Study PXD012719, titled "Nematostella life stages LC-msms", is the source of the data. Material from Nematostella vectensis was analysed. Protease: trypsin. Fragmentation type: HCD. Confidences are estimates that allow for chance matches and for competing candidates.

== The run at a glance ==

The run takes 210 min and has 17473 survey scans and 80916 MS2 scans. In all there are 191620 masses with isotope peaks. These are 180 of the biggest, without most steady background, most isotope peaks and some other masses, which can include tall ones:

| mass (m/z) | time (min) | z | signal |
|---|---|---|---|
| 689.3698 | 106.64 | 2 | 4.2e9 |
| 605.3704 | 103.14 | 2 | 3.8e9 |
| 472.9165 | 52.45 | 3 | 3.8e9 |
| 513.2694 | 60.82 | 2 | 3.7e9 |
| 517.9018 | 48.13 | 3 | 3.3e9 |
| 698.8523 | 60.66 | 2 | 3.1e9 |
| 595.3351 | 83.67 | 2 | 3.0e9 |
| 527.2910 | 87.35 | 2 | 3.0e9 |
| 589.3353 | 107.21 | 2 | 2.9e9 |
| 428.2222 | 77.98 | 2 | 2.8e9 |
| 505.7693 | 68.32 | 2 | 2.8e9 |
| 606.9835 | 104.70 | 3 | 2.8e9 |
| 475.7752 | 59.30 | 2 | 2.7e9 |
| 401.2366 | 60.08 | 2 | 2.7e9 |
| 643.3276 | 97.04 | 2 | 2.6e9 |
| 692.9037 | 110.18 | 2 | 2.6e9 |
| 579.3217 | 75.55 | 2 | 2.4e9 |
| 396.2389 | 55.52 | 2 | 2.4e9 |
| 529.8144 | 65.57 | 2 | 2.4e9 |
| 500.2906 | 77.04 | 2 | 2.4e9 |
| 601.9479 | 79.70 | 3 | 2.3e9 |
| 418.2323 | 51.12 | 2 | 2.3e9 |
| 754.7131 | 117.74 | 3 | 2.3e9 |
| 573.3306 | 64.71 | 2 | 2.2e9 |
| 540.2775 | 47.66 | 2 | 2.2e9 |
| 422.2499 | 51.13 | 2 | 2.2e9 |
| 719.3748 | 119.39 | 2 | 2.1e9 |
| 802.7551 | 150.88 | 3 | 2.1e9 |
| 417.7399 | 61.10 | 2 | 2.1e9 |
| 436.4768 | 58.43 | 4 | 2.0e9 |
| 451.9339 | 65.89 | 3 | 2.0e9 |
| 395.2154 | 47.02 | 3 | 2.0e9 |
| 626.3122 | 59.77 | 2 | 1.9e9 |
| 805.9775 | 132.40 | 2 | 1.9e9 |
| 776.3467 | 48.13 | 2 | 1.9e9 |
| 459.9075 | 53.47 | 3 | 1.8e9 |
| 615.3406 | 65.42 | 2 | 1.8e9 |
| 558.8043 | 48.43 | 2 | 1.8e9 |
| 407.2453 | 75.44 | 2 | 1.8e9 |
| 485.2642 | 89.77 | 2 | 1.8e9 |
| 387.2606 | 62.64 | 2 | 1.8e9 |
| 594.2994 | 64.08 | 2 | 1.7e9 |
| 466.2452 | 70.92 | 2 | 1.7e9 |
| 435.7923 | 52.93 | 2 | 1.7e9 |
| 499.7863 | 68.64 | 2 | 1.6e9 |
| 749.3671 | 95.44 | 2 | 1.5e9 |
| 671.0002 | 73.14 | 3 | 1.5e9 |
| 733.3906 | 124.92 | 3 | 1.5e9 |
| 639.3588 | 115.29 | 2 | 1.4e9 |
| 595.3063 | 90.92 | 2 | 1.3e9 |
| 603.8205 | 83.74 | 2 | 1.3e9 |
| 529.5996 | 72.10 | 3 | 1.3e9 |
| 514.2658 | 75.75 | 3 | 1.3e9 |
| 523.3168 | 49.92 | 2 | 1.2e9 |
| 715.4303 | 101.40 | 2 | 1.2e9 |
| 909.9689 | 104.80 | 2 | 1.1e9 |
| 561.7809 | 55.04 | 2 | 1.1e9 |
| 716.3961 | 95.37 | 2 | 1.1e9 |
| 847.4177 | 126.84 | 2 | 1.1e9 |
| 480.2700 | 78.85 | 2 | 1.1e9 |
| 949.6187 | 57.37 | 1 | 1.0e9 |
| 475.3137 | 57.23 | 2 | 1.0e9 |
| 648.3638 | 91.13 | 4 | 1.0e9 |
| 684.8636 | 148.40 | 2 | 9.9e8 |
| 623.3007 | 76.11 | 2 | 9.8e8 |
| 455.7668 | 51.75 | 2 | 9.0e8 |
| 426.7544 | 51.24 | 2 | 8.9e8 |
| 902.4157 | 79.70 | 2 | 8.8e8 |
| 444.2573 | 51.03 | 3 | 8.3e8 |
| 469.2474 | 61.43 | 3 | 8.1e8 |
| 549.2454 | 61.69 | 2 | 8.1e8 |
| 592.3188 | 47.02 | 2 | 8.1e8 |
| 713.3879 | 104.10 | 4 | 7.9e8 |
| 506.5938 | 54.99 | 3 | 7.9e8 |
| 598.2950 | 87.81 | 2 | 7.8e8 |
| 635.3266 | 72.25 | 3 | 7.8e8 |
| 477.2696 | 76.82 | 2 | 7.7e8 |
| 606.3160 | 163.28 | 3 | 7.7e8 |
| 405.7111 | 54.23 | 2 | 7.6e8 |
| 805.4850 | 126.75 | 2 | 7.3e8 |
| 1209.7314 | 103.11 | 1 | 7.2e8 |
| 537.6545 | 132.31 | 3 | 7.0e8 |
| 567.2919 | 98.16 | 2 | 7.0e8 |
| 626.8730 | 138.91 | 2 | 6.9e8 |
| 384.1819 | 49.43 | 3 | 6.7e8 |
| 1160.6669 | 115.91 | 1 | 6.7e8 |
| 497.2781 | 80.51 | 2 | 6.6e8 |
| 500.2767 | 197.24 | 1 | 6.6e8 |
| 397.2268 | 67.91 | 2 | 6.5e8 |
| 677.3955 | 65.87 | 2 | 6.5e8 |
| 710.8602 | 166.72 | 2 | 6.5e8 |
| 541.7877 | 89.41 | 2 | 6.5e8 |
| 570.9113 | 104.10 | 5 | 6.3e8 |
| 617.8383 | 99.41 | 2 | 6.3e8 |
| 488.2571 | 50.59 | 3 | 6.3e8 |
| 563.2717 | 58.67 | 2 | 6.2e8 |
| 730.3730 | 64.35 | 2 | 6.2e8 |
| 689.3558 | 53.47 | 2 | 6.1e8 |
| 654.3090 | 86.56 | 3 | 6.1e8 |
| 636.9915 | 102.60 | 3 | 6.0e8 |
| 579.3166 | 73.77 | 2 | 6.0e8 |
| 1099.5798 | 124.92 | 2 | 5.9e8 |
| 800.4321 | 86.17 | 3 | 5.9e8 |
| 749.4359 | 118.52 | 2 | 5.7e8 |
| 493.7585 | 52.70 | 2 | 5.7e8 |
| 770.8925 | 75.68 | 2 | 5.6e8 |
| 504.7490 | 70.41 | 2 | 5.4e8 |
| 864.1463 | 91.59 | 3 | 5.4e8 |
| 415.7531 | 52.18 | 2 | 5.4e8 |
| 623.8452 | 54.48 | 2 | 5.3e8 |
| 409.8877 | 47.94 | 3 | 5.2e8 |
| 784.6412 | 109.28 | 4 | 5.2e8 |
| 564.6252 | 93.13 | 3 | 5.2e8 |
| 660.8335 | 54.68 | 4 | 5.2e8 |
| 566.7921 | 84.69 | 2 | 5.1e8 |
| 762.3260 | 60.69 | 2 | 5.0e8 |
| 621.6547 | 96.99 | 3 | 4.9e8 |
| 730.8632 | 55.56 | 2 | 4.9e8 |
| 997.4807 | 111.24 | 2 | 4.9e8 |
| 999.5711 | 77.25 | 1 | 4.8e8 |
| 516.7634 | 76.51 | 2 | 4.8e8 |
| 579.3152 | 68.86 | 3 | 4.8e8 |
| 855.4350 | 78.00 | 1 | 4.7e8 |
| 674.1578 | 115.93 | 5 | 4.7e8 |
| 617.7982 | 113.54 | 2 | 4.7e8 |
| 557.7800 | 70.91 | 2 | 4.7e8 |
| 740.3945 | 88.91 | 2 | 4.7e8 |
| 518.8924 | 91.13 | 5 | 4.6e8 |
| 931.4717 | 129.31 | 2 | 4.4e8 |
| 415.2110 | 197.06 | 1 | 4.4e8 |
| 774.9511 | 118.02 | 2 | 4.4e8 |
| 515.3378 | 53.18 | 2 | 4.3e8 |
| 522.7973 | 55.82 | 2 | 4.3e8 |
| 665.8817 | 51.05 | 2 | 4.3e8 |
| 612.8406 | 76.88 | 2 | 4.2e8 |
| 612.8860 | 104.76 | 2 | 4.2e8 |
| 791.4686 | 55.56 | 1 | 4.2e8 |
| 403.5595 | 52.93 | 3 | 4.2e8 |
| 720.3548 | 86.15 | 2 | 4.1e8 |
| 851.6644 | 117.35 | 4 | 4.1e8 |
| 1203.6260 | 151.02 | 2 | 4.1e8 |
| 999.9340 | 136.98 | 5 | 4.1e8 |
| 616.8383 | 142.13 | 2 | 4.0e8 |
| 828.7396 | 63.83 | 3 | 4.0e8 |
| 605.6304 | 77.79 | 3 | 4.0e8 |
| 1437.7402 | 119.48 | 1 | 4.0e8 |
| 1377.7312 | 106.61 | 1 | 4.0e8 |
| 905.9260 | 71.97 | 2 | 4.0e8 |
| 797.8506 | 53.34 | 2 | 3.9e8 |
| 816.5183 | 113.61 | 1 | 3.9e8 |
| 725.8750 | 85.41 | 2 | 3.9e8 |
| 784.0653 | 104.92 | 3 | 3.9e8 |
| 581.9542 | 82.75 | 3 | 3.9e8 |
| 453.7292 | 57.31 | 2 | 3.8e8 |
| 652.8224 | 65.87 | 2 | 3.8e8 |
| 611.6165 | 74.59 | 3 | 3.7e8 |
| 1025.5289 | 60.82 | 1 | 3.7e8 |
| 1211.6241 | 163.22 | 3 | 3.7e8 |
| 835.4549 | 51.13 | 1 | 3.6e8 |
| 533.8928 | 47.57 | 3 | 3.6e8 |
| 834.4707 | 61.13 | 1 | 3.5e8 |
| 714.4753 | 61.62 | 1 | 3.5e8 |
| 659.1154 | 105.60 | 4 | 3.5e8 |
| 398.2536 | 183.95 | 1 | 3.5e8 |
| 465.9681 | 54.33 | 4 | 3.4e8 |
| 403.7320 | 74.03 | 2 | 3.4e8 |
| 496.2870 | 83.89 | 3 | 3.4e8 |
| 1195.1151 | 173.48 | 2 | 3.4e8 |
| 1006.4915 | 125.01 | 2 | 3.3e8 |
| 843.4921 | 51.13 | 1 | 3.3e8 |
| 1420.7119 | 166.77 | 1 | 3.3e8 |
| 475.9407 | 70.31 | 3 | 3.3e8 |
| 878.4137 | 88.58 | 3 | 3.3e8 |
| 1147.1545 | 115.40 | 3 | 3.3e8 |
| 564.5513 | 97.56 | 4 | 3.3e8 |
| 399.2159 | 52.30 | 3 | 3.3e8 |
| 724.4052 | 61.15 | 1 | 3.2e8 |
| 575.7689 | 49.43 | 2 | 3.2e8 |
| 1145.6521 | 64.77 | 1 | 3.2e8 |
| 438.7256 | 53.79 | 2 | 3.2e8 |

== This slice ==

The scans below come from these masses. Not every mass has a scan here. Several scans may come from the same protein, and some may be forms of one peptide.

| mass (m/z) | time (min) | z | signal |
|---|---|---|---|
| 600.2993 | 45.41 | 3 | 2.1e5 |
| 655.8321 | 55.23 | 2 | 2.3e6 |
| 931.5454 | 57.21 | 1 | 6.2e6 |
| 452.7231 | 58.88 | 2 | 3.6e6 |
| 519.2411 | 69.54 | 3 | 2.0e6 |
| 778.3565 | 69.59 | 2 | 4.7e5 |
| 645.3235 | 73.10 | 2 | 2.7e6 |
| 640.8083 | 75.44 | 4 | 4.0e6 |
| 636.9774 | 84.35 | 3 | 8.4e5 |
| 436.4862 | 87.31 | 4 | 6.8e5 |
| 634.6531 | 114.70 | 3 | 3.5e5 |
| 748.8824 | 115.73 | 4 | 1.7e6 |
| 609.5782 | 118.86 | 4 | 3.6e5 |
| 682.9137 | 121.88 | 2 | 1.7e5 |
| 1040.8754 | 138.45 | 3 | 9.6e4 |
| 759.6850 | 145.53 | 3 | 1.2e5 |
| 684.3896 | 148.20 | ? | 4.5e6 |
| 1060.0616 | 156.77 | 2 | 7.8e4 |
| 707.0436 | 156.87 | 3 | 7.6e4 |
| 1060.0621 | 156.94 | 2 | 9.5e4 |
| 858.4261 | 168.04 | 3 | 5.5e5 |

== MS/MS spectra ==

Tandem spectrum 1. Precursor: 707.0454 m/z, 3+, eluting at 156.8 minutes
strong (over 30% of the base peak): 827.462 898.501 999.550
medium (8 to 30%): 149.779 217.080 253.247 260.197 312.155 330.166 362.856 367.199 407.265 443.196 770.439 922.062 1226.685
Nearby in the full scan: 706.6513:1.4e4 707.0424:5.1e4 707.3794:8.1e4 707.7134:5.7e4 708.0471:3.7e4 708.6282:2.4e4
Sequence: ESLMYGIVGGLTAGSLYFLK
Certainty: strong
Source protein: Cytochrome c oxidase assembly protein COX20, mitochondrial (NEMVEDRAFT_v1g238610, A7RIT5)
Assignments:
217.08,b2
260.20,y2
312.16,b3-H2O
330.17,b3
407.27,y3
443.20,b4-H2O
770.44,y6
827.46,y7
898.50,y8
999.55,y9
1226.69,y12

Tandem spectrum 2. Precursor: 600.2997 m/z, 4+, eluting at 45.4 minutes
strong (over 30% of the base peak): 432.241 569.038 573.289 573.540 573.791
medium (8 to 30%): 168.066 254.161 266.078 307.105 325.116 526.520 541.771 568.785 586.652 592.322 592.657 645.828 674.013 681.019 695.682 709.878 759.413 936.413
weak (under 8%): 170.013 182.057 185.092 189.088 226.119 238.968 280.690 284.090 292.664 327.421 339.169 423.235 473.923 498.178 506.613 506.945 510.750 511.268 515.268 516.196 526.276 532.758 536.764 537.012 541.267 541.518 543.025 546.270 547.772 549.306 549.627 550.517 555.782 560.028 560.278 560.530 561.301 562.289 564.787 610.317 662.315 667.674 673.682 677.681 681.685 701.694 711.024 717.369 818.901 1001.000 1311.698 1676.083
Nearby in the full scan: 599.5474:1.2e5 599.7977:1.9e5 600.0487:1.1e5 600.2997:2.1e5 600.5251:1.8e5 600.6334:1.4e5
Sequence: unknown

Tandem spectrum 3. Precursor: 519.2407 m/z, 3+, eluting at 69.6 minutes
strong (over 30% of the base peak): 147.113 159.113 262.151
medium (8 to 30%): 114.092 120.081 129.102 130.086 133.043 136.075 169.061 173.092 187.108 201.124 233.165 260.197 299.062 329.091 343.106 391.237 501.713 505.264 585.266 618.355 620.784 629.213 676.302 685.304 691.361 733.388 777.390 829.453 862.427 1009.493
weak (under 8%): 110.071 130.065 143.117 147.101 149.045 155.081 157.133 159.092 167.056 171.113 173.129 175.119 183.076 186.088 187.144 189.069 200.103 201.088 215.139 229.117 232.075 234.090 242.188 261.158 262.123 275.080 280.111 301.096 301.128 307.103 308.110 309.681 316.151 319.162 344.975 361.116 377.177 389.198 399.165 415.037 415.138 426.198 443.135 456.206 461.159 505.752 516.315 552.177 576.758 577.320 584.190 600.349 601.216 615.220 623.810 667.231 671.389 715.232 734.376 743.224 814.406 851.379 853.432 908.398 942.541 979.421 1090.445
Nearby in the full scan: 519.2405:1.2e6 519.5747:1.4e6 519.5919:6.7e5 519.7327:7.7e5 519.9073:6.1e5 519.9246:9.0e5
Sequence: SVEAC(cam)FEDLKDSR
Certainty: very strong
Source protein: Leucine zipper transcription factor-like protein 1 (NEMVEDRAFT_v1g91032, A7RRK9)
Assignments:
120.08,immonium F
133.04,immonium C(cam)
159.11,a2
175.12,y1
187.11,b2
262.15,y2
309.68,y5++
316.15,b3
343.11,int. EAC(cam)-H2O
361.12,int. EAC(cam)
377.18,y3
552.18,int. C(cam)FED
576.76,y9-NH3++
585.27,y9++
600.35,y5-H2O
618.36,y5
620.78,y10++
676.30,y11-H2O++
685.30,y11++
733.39,y6
862.43,y7
1009.49,y8
Probable co-eluting peptide: C(cam)TTDHISAAGPWLK (3+, m/z 519.59): y1 147.11, y2 260.20, b5 615.22, y6 671.39, y8 829.45, y9 942.54

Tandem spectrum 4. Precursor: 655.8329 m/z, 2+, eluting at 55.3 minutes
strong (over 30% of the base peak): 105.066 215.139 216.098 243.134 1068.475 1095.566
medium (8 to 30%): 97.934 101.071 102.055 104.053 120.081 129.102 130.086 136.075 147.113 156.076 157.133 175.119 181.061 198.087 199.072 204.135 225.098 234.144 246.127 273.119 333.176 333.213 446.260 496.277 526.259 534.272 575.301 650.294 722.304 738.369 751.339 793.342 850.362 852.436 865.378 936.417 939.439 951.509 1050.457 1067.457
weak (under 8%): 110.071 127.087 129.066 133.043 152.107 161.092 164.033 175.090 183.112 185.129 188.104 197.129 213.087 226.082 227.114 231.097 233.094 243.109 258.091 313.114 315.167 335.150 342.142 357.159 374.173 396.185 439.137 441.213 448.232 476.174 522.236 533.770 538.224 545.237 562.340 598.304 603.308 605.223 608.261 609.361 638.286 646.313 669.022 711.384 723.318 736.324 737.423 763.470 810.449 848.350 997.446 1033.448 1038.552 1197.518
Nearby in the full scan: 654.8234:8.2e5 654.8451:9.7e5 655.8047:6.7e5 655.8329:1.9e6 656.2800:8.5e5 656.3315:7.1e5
Sequence: SQGSVDQIYVSK
Certainty: very strong
Source protein: VPS10 domain-containing protein (NEMVEDRAFT_v1g242499, A7S315)
Assignments:
101.07,immonium Q
129.10,y1-H2O
130.09,y1-NH3
136.08,immonium Y
147.11,y1
188.10,a2
198.09,b2-H2O
199.07,b2-NH3
216.10,b2
234.14,y2
273.12,b3
333.21,y3
342.14,b4-H2O
441.21,b5-H2O
496.28,y4
603.31,y11-H2O++
609.36,y5
737.42,y6
852.44,y7
951.51,y8
1038.55,y9
1095.57,y10

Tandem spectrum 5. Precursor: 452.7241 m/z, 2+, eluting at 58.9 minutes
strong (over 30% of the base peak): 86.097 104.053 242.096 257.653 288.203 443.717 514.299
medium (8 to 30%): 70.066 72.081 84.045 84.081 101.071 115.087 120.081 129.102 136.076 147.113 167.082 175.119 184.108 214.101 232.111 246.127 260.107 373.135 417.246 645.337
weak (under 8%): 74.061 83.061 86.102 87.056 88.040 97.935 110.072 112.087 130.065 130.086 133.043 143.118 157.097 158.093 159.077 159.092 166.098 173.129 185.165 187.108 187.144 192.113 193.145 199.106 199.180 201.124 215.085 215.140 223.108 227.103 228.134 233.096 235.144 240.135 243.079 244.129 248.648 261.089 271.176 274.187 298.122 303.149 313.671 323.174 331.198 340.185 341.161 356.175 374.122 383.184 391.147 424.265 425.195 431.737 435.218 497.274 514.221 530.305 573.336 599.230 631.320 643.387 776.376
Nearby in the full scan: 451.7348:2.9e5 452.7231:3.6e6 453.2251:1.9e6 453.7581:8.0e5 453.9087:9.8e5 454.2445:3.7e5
Sequence: QMMPEIR
Certainty: very strong
Source protein: V-type proton ATPase subunit E (NEMVEDRAFT_v1g237075, A7SAS6)
Assignments:
70.07,immonium P
84.05,immonium E-H2O
86.10,immonium L/I
101.07,a1
104.05,immonium M
112.09,immonium R-NH3
158.09,y1-NH3
175.12,y1
199.11,int. PE-CO
227.10,int. PE
232.11,a2
242.10,b2-H2O
243.08,b2-NH3
248.65,y4-H2O++
257.65,y4++
260.11,b2
271.18,y2-NH3
288.20,y2
323.17,y5++
340.19,int. PEI
373.14,b3-H2O
374.12,b3-NH3
391.15,b3
417.25,y3
443.72,precursor-H2O++
497.27,y4-NH3
514.30,y4
599.23,b5-H2O
645.34,y5
776.38,y6

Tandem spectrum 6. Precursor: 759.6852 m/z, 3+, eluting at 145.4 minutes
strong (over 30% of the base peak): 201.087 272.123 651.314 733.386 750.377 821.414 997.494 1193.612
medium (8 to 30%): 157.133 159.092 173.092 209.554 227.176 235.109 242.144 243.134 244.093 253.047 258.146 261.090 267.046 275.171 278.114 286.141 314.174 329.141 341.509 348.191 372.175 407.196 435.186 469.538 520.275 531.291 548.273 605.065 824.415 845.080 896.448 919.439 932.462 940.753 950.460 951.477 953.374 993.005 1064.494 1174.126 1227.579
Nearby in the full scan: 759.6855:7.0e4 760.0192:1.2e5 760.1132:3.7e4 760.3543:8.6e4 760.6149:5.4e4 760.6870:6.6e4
Sequence: AEAYILEEMYNEAVNDFQK
Certainty: very strong
Source protein: J domain-containing protein (NEMVEDRAFT_v1g174406, A7SUB0)
Assignments:
173.09,a2
201.09,b2
227.18,int. IL
235.11,int. AY
243.13,int. LE
244.09,int. NE
258.15,y2-NH3
261.09,int. EM
272.12,b3
275.17,y2
278.11,int. YN
348.19,int. AYI
372.18,int. LEE
435.19,b4
520.28,a5
548.27,b5
651.31,y5
750.38,y6
821.41,y7
919.44,b8
932.46,y8-H2O
950.46,y8
1064.49,y9
1227.58,y10

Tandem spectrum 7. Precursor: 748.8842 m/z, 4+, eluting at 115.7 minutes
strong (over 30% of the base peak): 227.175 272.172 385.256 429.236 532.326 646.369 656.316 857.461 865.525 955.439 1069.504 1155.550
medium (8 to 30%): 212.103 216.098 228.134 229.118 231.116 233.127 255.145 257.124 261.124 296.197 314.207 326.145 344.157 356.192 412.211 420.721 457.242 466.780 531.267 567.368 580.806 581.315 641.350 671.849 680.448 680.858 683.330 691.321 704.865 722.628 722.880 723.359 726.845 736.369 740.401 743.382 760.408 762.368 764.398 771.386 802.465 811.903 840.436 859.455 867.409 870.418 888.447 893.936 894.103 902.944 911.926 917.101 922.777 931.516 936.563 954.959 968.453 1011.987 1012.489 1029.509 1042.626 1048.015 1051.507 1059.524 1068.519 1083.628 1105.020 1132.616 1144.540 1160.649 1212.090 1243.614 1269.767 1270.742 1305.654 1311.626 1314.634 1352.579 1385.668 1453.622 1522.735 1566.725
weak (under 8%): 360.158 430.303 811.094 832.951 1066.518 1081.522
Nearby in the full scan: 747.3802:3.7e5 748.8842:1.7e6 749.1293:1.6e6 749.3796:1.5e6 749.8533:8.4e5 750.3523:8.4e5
Sequence: LLSAGQLTDALSHYHAAVDGDPNNFLPR
Certainty: strong
Source protein: J domain-containing protein (NEMVEDRAFT_v1g174406, A7SUB0)
Assignments:
212.10,int. PN
216.10,int. SAG
227.18,b2
255.15,y2-NH3
257.12,int. AGQ
272.17,y2
296.20,b3-H2O
314.21,b3
326.15,int. PNN
344.16,int. SAGQ
385.26,y3
420.72,y7-NH3++
429.24,y7++
532.33,y4
646.37,y5
743.38,y6-NH3
760.41,y6
840.44,y7-NH3
857.46,y7
902.94,y16-H2O++
911.93,y16++
922.78,y26+++
955.44,y17++
1011.99,y18++
1012.49,y9-NH3
1029.51,y9
1059.52,b21-H2O++
1068.52,b21++
1105.02,y20++
1144.54,y10
1155.55,y21++
1212.09,y22++
1243.61,y11
1314.63,y12
1385.67,y13
1522.74,y14

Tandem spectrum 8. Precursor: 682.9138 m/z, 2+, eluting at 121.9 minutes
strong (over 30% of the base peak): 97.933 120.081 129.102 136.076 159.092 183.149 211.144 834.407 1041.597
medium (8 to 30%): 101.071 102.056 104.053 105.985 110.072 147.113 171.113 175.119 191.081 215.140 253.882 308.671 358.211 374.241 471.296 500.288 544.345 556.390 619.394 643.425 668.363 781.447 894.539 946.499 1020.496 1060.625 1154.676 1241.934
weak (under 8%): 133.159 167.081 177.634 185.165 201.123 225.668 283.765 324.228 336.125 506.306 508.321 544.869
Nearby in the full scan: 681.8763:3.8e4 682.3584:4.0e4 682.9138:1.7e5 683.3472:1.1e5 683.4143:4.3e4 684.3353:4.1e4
Sequence: LPIFILYGSTIK
Certainty: very strong
Source protein: VPS10 domain-containing protein (NEMVEDRAFT_v1g242499, A7S315)
Assignments:
120.08,immonium F
129.10,y1-H2O
136.08,immonium Y
147.11,y1
183.15,a2
211.14,b2
215.14,int. TI
324.23,b3
358.21,int. PIF
374.24,int. IFI
471.30,b4
668.36,y6
781.45,y7
1041.60,y9
1154.68,y10

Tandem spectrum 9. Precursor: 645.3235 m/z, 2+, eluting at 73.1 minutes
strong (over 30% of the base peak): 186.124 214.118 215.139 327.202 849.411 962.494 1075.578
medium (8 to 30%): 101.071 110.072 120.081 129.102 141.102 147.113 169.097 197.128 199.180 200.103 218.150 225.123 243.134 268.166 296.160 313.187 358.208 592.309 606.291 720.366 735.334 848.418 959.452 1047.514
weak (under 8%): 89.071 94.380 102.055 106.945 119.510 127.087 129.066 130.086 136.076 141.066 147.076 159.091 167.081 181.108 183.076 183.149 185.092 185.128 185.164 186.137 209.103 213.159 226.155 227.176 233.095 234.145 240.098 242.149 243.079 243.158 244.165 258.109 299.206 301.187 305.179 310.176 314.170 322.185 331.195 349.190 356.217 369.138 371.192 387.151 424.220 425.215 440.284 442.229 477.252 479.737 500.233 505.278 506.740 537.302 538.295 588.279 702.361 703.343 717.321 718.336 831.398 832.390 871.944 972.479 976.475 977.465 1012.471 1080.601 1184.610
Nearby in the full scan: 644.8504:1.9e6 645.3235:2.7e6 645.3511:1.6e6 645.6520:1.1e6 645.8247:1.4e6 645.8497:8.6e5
Sequence: ELAQLEEQMAK
Certainty: very strong
Source protein: Leucine zipper transcription factor-like protein 1 (NEMVEDRAFT_v1g91032, A7RRK9)
Assignments:
101.07,immonium Q
102.06,a1
129.10,y1-H2O
130.09,y1-NH3
147.11,y1
215.14,a2
218.15,y2
225.12,b2-H2O
243.13,b2
296.16,b3-H2O
313.19,int. LAQ
314.17,b3
349.19,y3
369.14,int. EEQ-H2O
371.19,int. QLE
387.15,int. EEQ
424.22,b4-H2O
442.23,b4
477.25,y4
479.74,y8-H2O++
500.23,int. QLEE
537.30,b5-H2O
588.28,y5-H2O
606.29,y5
717.32,y6-H2O
735.33,y6
831.40,y7-NH3
848.42,y7
959.45,y8-NH3
976.48,y8
1047.51,y9

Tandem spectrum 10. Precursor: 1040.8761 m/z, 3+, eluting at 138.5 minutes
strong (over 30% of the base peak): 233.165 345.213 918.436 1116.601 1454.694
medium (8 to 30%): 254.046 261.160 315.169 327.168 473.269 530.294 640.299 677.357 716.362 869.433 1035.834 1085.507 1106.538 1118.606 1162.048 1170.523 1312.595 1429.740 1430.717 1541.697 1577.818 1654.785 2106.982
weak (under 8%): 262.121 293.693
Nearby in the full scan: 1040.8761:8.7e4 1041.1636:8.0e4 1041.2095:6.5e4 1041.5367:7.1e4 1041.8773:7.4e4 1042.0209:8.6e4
Sequence: LASSLFGPITNENSLFGGAQPTQLFGQPTK
Certainty: weak
Source protein: Uncharacterized protein (NEMVEDRAFT_v1g199535, A7RN10), if the peptide is right
Assignments:
327.17,int. QPT
345.21,y3
473.27,y4
530.29,y5
677.36,y6
1116.60,y10
1429.74,y14

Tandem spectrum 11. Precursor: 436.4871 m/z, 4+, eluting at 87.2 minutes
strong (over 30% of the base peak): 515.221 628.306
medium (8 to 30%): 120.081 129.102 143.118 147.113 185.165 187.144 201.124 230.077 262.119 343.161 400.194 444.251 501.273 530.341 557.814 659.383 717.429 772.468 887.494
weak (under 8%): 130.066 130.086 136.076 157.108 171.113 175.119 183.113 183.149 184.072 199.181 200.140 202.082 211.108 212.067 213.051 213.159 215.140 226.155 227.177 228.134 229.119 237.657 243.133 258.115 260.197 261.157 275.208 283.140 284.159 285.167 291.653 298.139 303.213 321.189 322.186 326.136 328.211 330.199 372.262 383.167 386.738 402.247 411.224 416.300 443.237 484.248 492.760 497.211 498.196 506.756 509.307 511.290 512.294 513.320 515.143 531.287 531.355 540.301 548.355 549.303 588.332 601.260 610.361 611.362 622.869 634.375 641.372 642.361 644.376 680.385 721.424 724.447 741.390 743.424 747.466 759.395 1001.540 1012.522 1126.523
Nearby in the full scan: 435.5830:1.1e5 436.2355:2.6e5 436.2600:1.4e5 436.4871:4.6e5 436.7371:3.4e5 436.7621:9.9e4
Sequence: RQDDILNDLENLRK via the M+1 peak
Certainty: very strong
Source protein: AIMP2 thioredoxin-like domain-containing protein (NEMVEDRAFT_v1g240787, A7RUH6)
Assignments:
129.10,y1-H2O
130.09,y1-NH3
147.11,y1
199.18,int. IL-CO
200.14,y3-NH3++
201.12,int. DI-CO
202.08,int. ND-CO
215.14,int. LE-CO
227.18,int. IL
228.13,int. LN
229.12,int. DI
230.08,int. ND
243.13,int. LE
258.12,b4++
285.17,b2
303.21,y2
321.19,y5-H2O++
330.20,y5++
343.16,int. LND
383.17,b3-NH3
386.74,y6++
400.19,b3
416.30,y3
444.25,y7++
492.76,y8-NH3++
497.21,b4-H2O
498.20,b4-NH3
501.27,y8++
513.32,y4-NH3
515.22,b4
530.34,y4
549.30,y9-NH3++
557.81,y9++
628.31,b5
641.37,y5-H2O
642.36,y5-NH3
659.38,y5
741.39,b6
772.47,y6
887.49,y7
1001.54,y8

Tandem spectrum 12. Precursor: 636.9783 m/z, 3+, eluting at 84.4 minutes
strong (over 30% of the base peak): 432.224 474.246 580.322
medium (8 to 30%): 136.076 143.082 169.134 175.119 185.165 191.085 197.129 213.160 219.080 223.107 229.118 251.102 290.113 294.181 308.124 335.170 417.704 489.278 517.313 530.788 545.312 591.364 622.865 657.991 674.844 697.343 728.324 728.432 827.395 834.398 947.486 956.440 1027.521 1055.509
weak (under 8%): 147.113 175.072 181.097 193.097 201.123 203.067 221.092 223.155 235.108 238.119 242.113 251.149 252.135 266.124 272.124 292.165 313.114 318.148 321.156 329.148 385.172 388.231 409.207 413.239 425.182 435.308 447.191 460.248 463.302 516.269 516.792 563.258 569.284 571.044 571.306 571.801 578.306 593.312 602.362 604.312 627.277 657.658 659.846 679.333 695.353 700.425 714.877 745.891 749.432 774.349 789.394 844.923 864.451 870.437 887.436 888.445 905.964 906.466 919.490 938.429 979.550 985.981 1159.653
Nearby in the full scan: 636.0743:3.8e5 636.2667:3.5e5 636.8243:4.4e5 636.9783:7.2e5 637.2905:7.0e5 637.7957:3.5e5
Sequence: DSQSTAYKYDFLTVNR via the M+1 peak
Certainty: strong
Source protein: VPS10 domain-containing protein (NEMVEDRAFT_v1g242499, A7S315)
Assignments:
136.08,immonium Y
175.07,a2
175.12,y1
203.07,b2
313.11,b3-H2O
388.23,y3
489.28,y4
578.31,y9++
602.36,y5
659.85,y10++
695.35,y11++
745.89,y12++
749.43,y6
789.39,y13++
844.92,y14-NH3++
864.45,y7
888.45,y15-NH3++
1027.52,y8

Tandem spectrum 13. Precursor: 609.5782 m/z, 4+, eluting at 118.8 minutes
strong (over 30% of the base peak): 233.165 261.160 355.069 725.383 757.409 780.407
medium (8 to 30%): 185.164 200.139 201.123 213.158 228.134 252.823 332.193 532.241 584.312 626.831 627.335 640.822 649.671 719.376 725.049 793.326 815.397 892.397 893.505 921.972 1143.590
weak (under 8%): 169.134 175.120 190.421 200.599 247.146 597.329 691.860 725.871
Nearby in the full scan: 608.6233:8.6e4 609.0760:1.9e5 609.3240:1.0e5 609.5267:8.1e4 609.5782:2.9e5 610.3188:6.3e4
Sequence: unknown

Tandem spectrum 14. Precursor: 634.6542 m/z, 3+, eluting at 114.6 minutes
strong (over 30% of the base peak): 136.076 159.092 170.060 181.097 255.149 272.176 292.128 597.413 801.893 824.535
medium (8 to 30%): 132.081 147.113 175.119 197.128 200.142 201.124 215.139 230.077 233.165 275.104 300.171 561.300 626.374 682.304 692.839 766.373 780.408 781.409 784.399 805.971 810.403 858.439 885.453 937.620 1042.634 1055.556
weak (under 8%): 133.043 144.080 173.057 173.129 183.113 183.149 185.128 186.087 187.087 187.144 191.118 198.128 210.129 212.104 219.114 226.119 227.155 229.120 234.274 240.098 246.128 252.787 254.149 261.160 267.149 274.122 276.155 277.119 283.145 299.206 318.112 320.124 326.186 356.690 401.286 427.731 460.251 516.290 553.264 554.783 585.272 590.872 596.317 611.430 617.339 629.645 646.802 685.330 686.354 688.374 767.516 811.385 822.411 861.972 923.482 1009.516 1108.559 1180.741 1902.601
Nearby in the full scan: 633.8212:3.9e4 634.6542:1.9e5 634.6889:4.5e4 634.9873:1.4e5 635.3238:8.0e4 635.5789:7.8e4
Sequence: WLAFFENALKENYEK
Certainty: very strong
Source protein: Glutathione transferase (NEMVEDRAFT_v1g188039, A7SC12)
Assignments:
136.08,immonium Y
147.11,y1
159.09,immonium W
272.18,a2
276.16,y2
300.17,b2
553.26,y4
554.78,y9++
682.30,y5
692.84,y11++
766.37,y12++
801.89,y13++
810.40,y6
858.44,y14++
923.48,y7
1108.56,y9

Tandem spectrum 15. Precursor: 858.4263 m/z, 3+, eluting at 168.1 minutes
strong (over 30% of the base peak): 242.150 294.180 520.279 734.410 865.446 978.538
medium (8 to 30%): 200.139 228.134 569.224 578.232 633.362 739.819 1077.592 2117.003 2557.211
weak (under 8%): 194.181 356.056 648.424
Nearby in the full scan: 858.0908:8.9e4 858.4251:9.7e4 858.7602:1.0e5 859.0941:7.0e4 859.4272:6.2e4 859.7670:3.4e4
Sequence: not identified

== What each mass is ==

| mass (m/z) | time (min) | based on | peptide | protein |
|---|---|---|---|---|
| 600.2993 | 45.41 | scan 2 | unknown | - |
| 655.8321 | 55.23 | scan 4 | SQGSVDQIYVSK | VPS10 domain-containing protein (A7S315) |
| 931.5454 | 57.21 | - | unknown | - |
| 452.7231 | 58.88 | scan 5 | QMMPEIR | V-type proton ATPase subunit E (A7SAS6) |
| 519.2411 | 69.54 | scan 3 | SVEAC(cam)FEDLKDSR | Leucine zipper transcription factor-like protein 1 (A7RRK9) |
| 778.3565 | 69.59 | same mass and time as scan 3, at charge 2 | SVEAC(cam)FEDLKDSR | Leucine zipper transcription factor-like protein 1 (A7RRK9) |
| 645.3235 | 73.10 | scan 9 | ELAQLEEQMAK | Leucine zipper transcription factor-like protein 1 (A7RRK9) |
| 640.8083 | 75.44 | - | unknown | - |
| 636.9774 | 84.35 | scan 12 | DSQSTAYKYDFLTVNR via the M+1 peak | VPS10 domain-containing protein (A7S315) |
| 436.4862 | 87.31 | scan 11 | RQDDILNDLENLRK via the M+1 peak | AIMP2 thioredoxin-like domain-containing protein (A7RUH6) |
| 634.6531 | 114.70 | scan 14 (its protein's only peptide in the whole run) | WLAFFENALKENYEK | Glutathione transferase (A7SC12) (rests on one peptide) |
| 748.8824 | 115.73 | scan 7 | LLSAGQLTDALSHYHAAVDGDPNNFLPR | J domain-containing protein (A7SUB0) |
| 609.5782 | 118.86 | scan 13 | unknown | - |
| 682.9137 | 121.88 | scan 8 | LPIFILYGSTIK | VPS10 domain-containing protein (A7S315) |
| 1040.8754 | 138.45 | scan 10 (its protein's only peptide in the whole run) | LASSLFGPITNENSLFGGAQPTQLFGQPTK (uncertain) | Uncharacterized protein (A7RN10), if the peptide is right (rests on one peptide) |
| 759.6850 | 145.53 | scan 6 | AEAYILEEMYNEAVNDFQK | J domain-containing protein (A7SUB0) |
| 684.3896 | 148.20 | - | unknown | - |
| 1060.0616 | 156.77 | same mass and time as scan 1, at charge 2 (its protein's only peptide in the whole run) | ESLMYGIVGGLTAGSLYFLK | Cytochrome c oxidase assembly protein COX20, mitochondrial (A7RIT5) (rests on one peptide) |
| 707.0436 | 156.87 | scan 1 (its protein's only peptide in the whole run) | ESLMYGIVGGLTAGSLYFLK | Cytochrome c oxidase assembly protein COX20, mitochondrial (A7RIT5) (rests on one peptide) |
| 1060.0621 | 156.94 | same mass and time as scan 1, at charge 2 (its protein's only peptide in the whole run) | ESLMYGIVGGLTAGSLYFLK | Cytochrome c oxidase assembly protein COX20, mitochondrial (A7RIT5) (rests on one peptide) |
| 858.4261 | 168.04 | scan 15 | unknown | - |

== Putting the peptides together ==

- Scans 3 and 9: 2 peptides of Leucine zipper transcription factor-like protein 1 (NEMVEDRAFT_v1g91032, A7RRK9). These scans cover residues 29-41 and 210-220 of its 297 residues.
- Scans 4, 8 and 12: 3 peptides of VPS10 domain-containing protein (NEMVEDRAFT_v1g242499, A7S315). These scans cover residues 181-192, 293-308 and 461-472 of its 743 residues.
- Scans 6 and 7: 2 peptides of J domain-containing protein (NEMVEDRAFT_v1g174406, A7SUB0). These scans cover residues 5-32 and 302-320 of its 449 residues.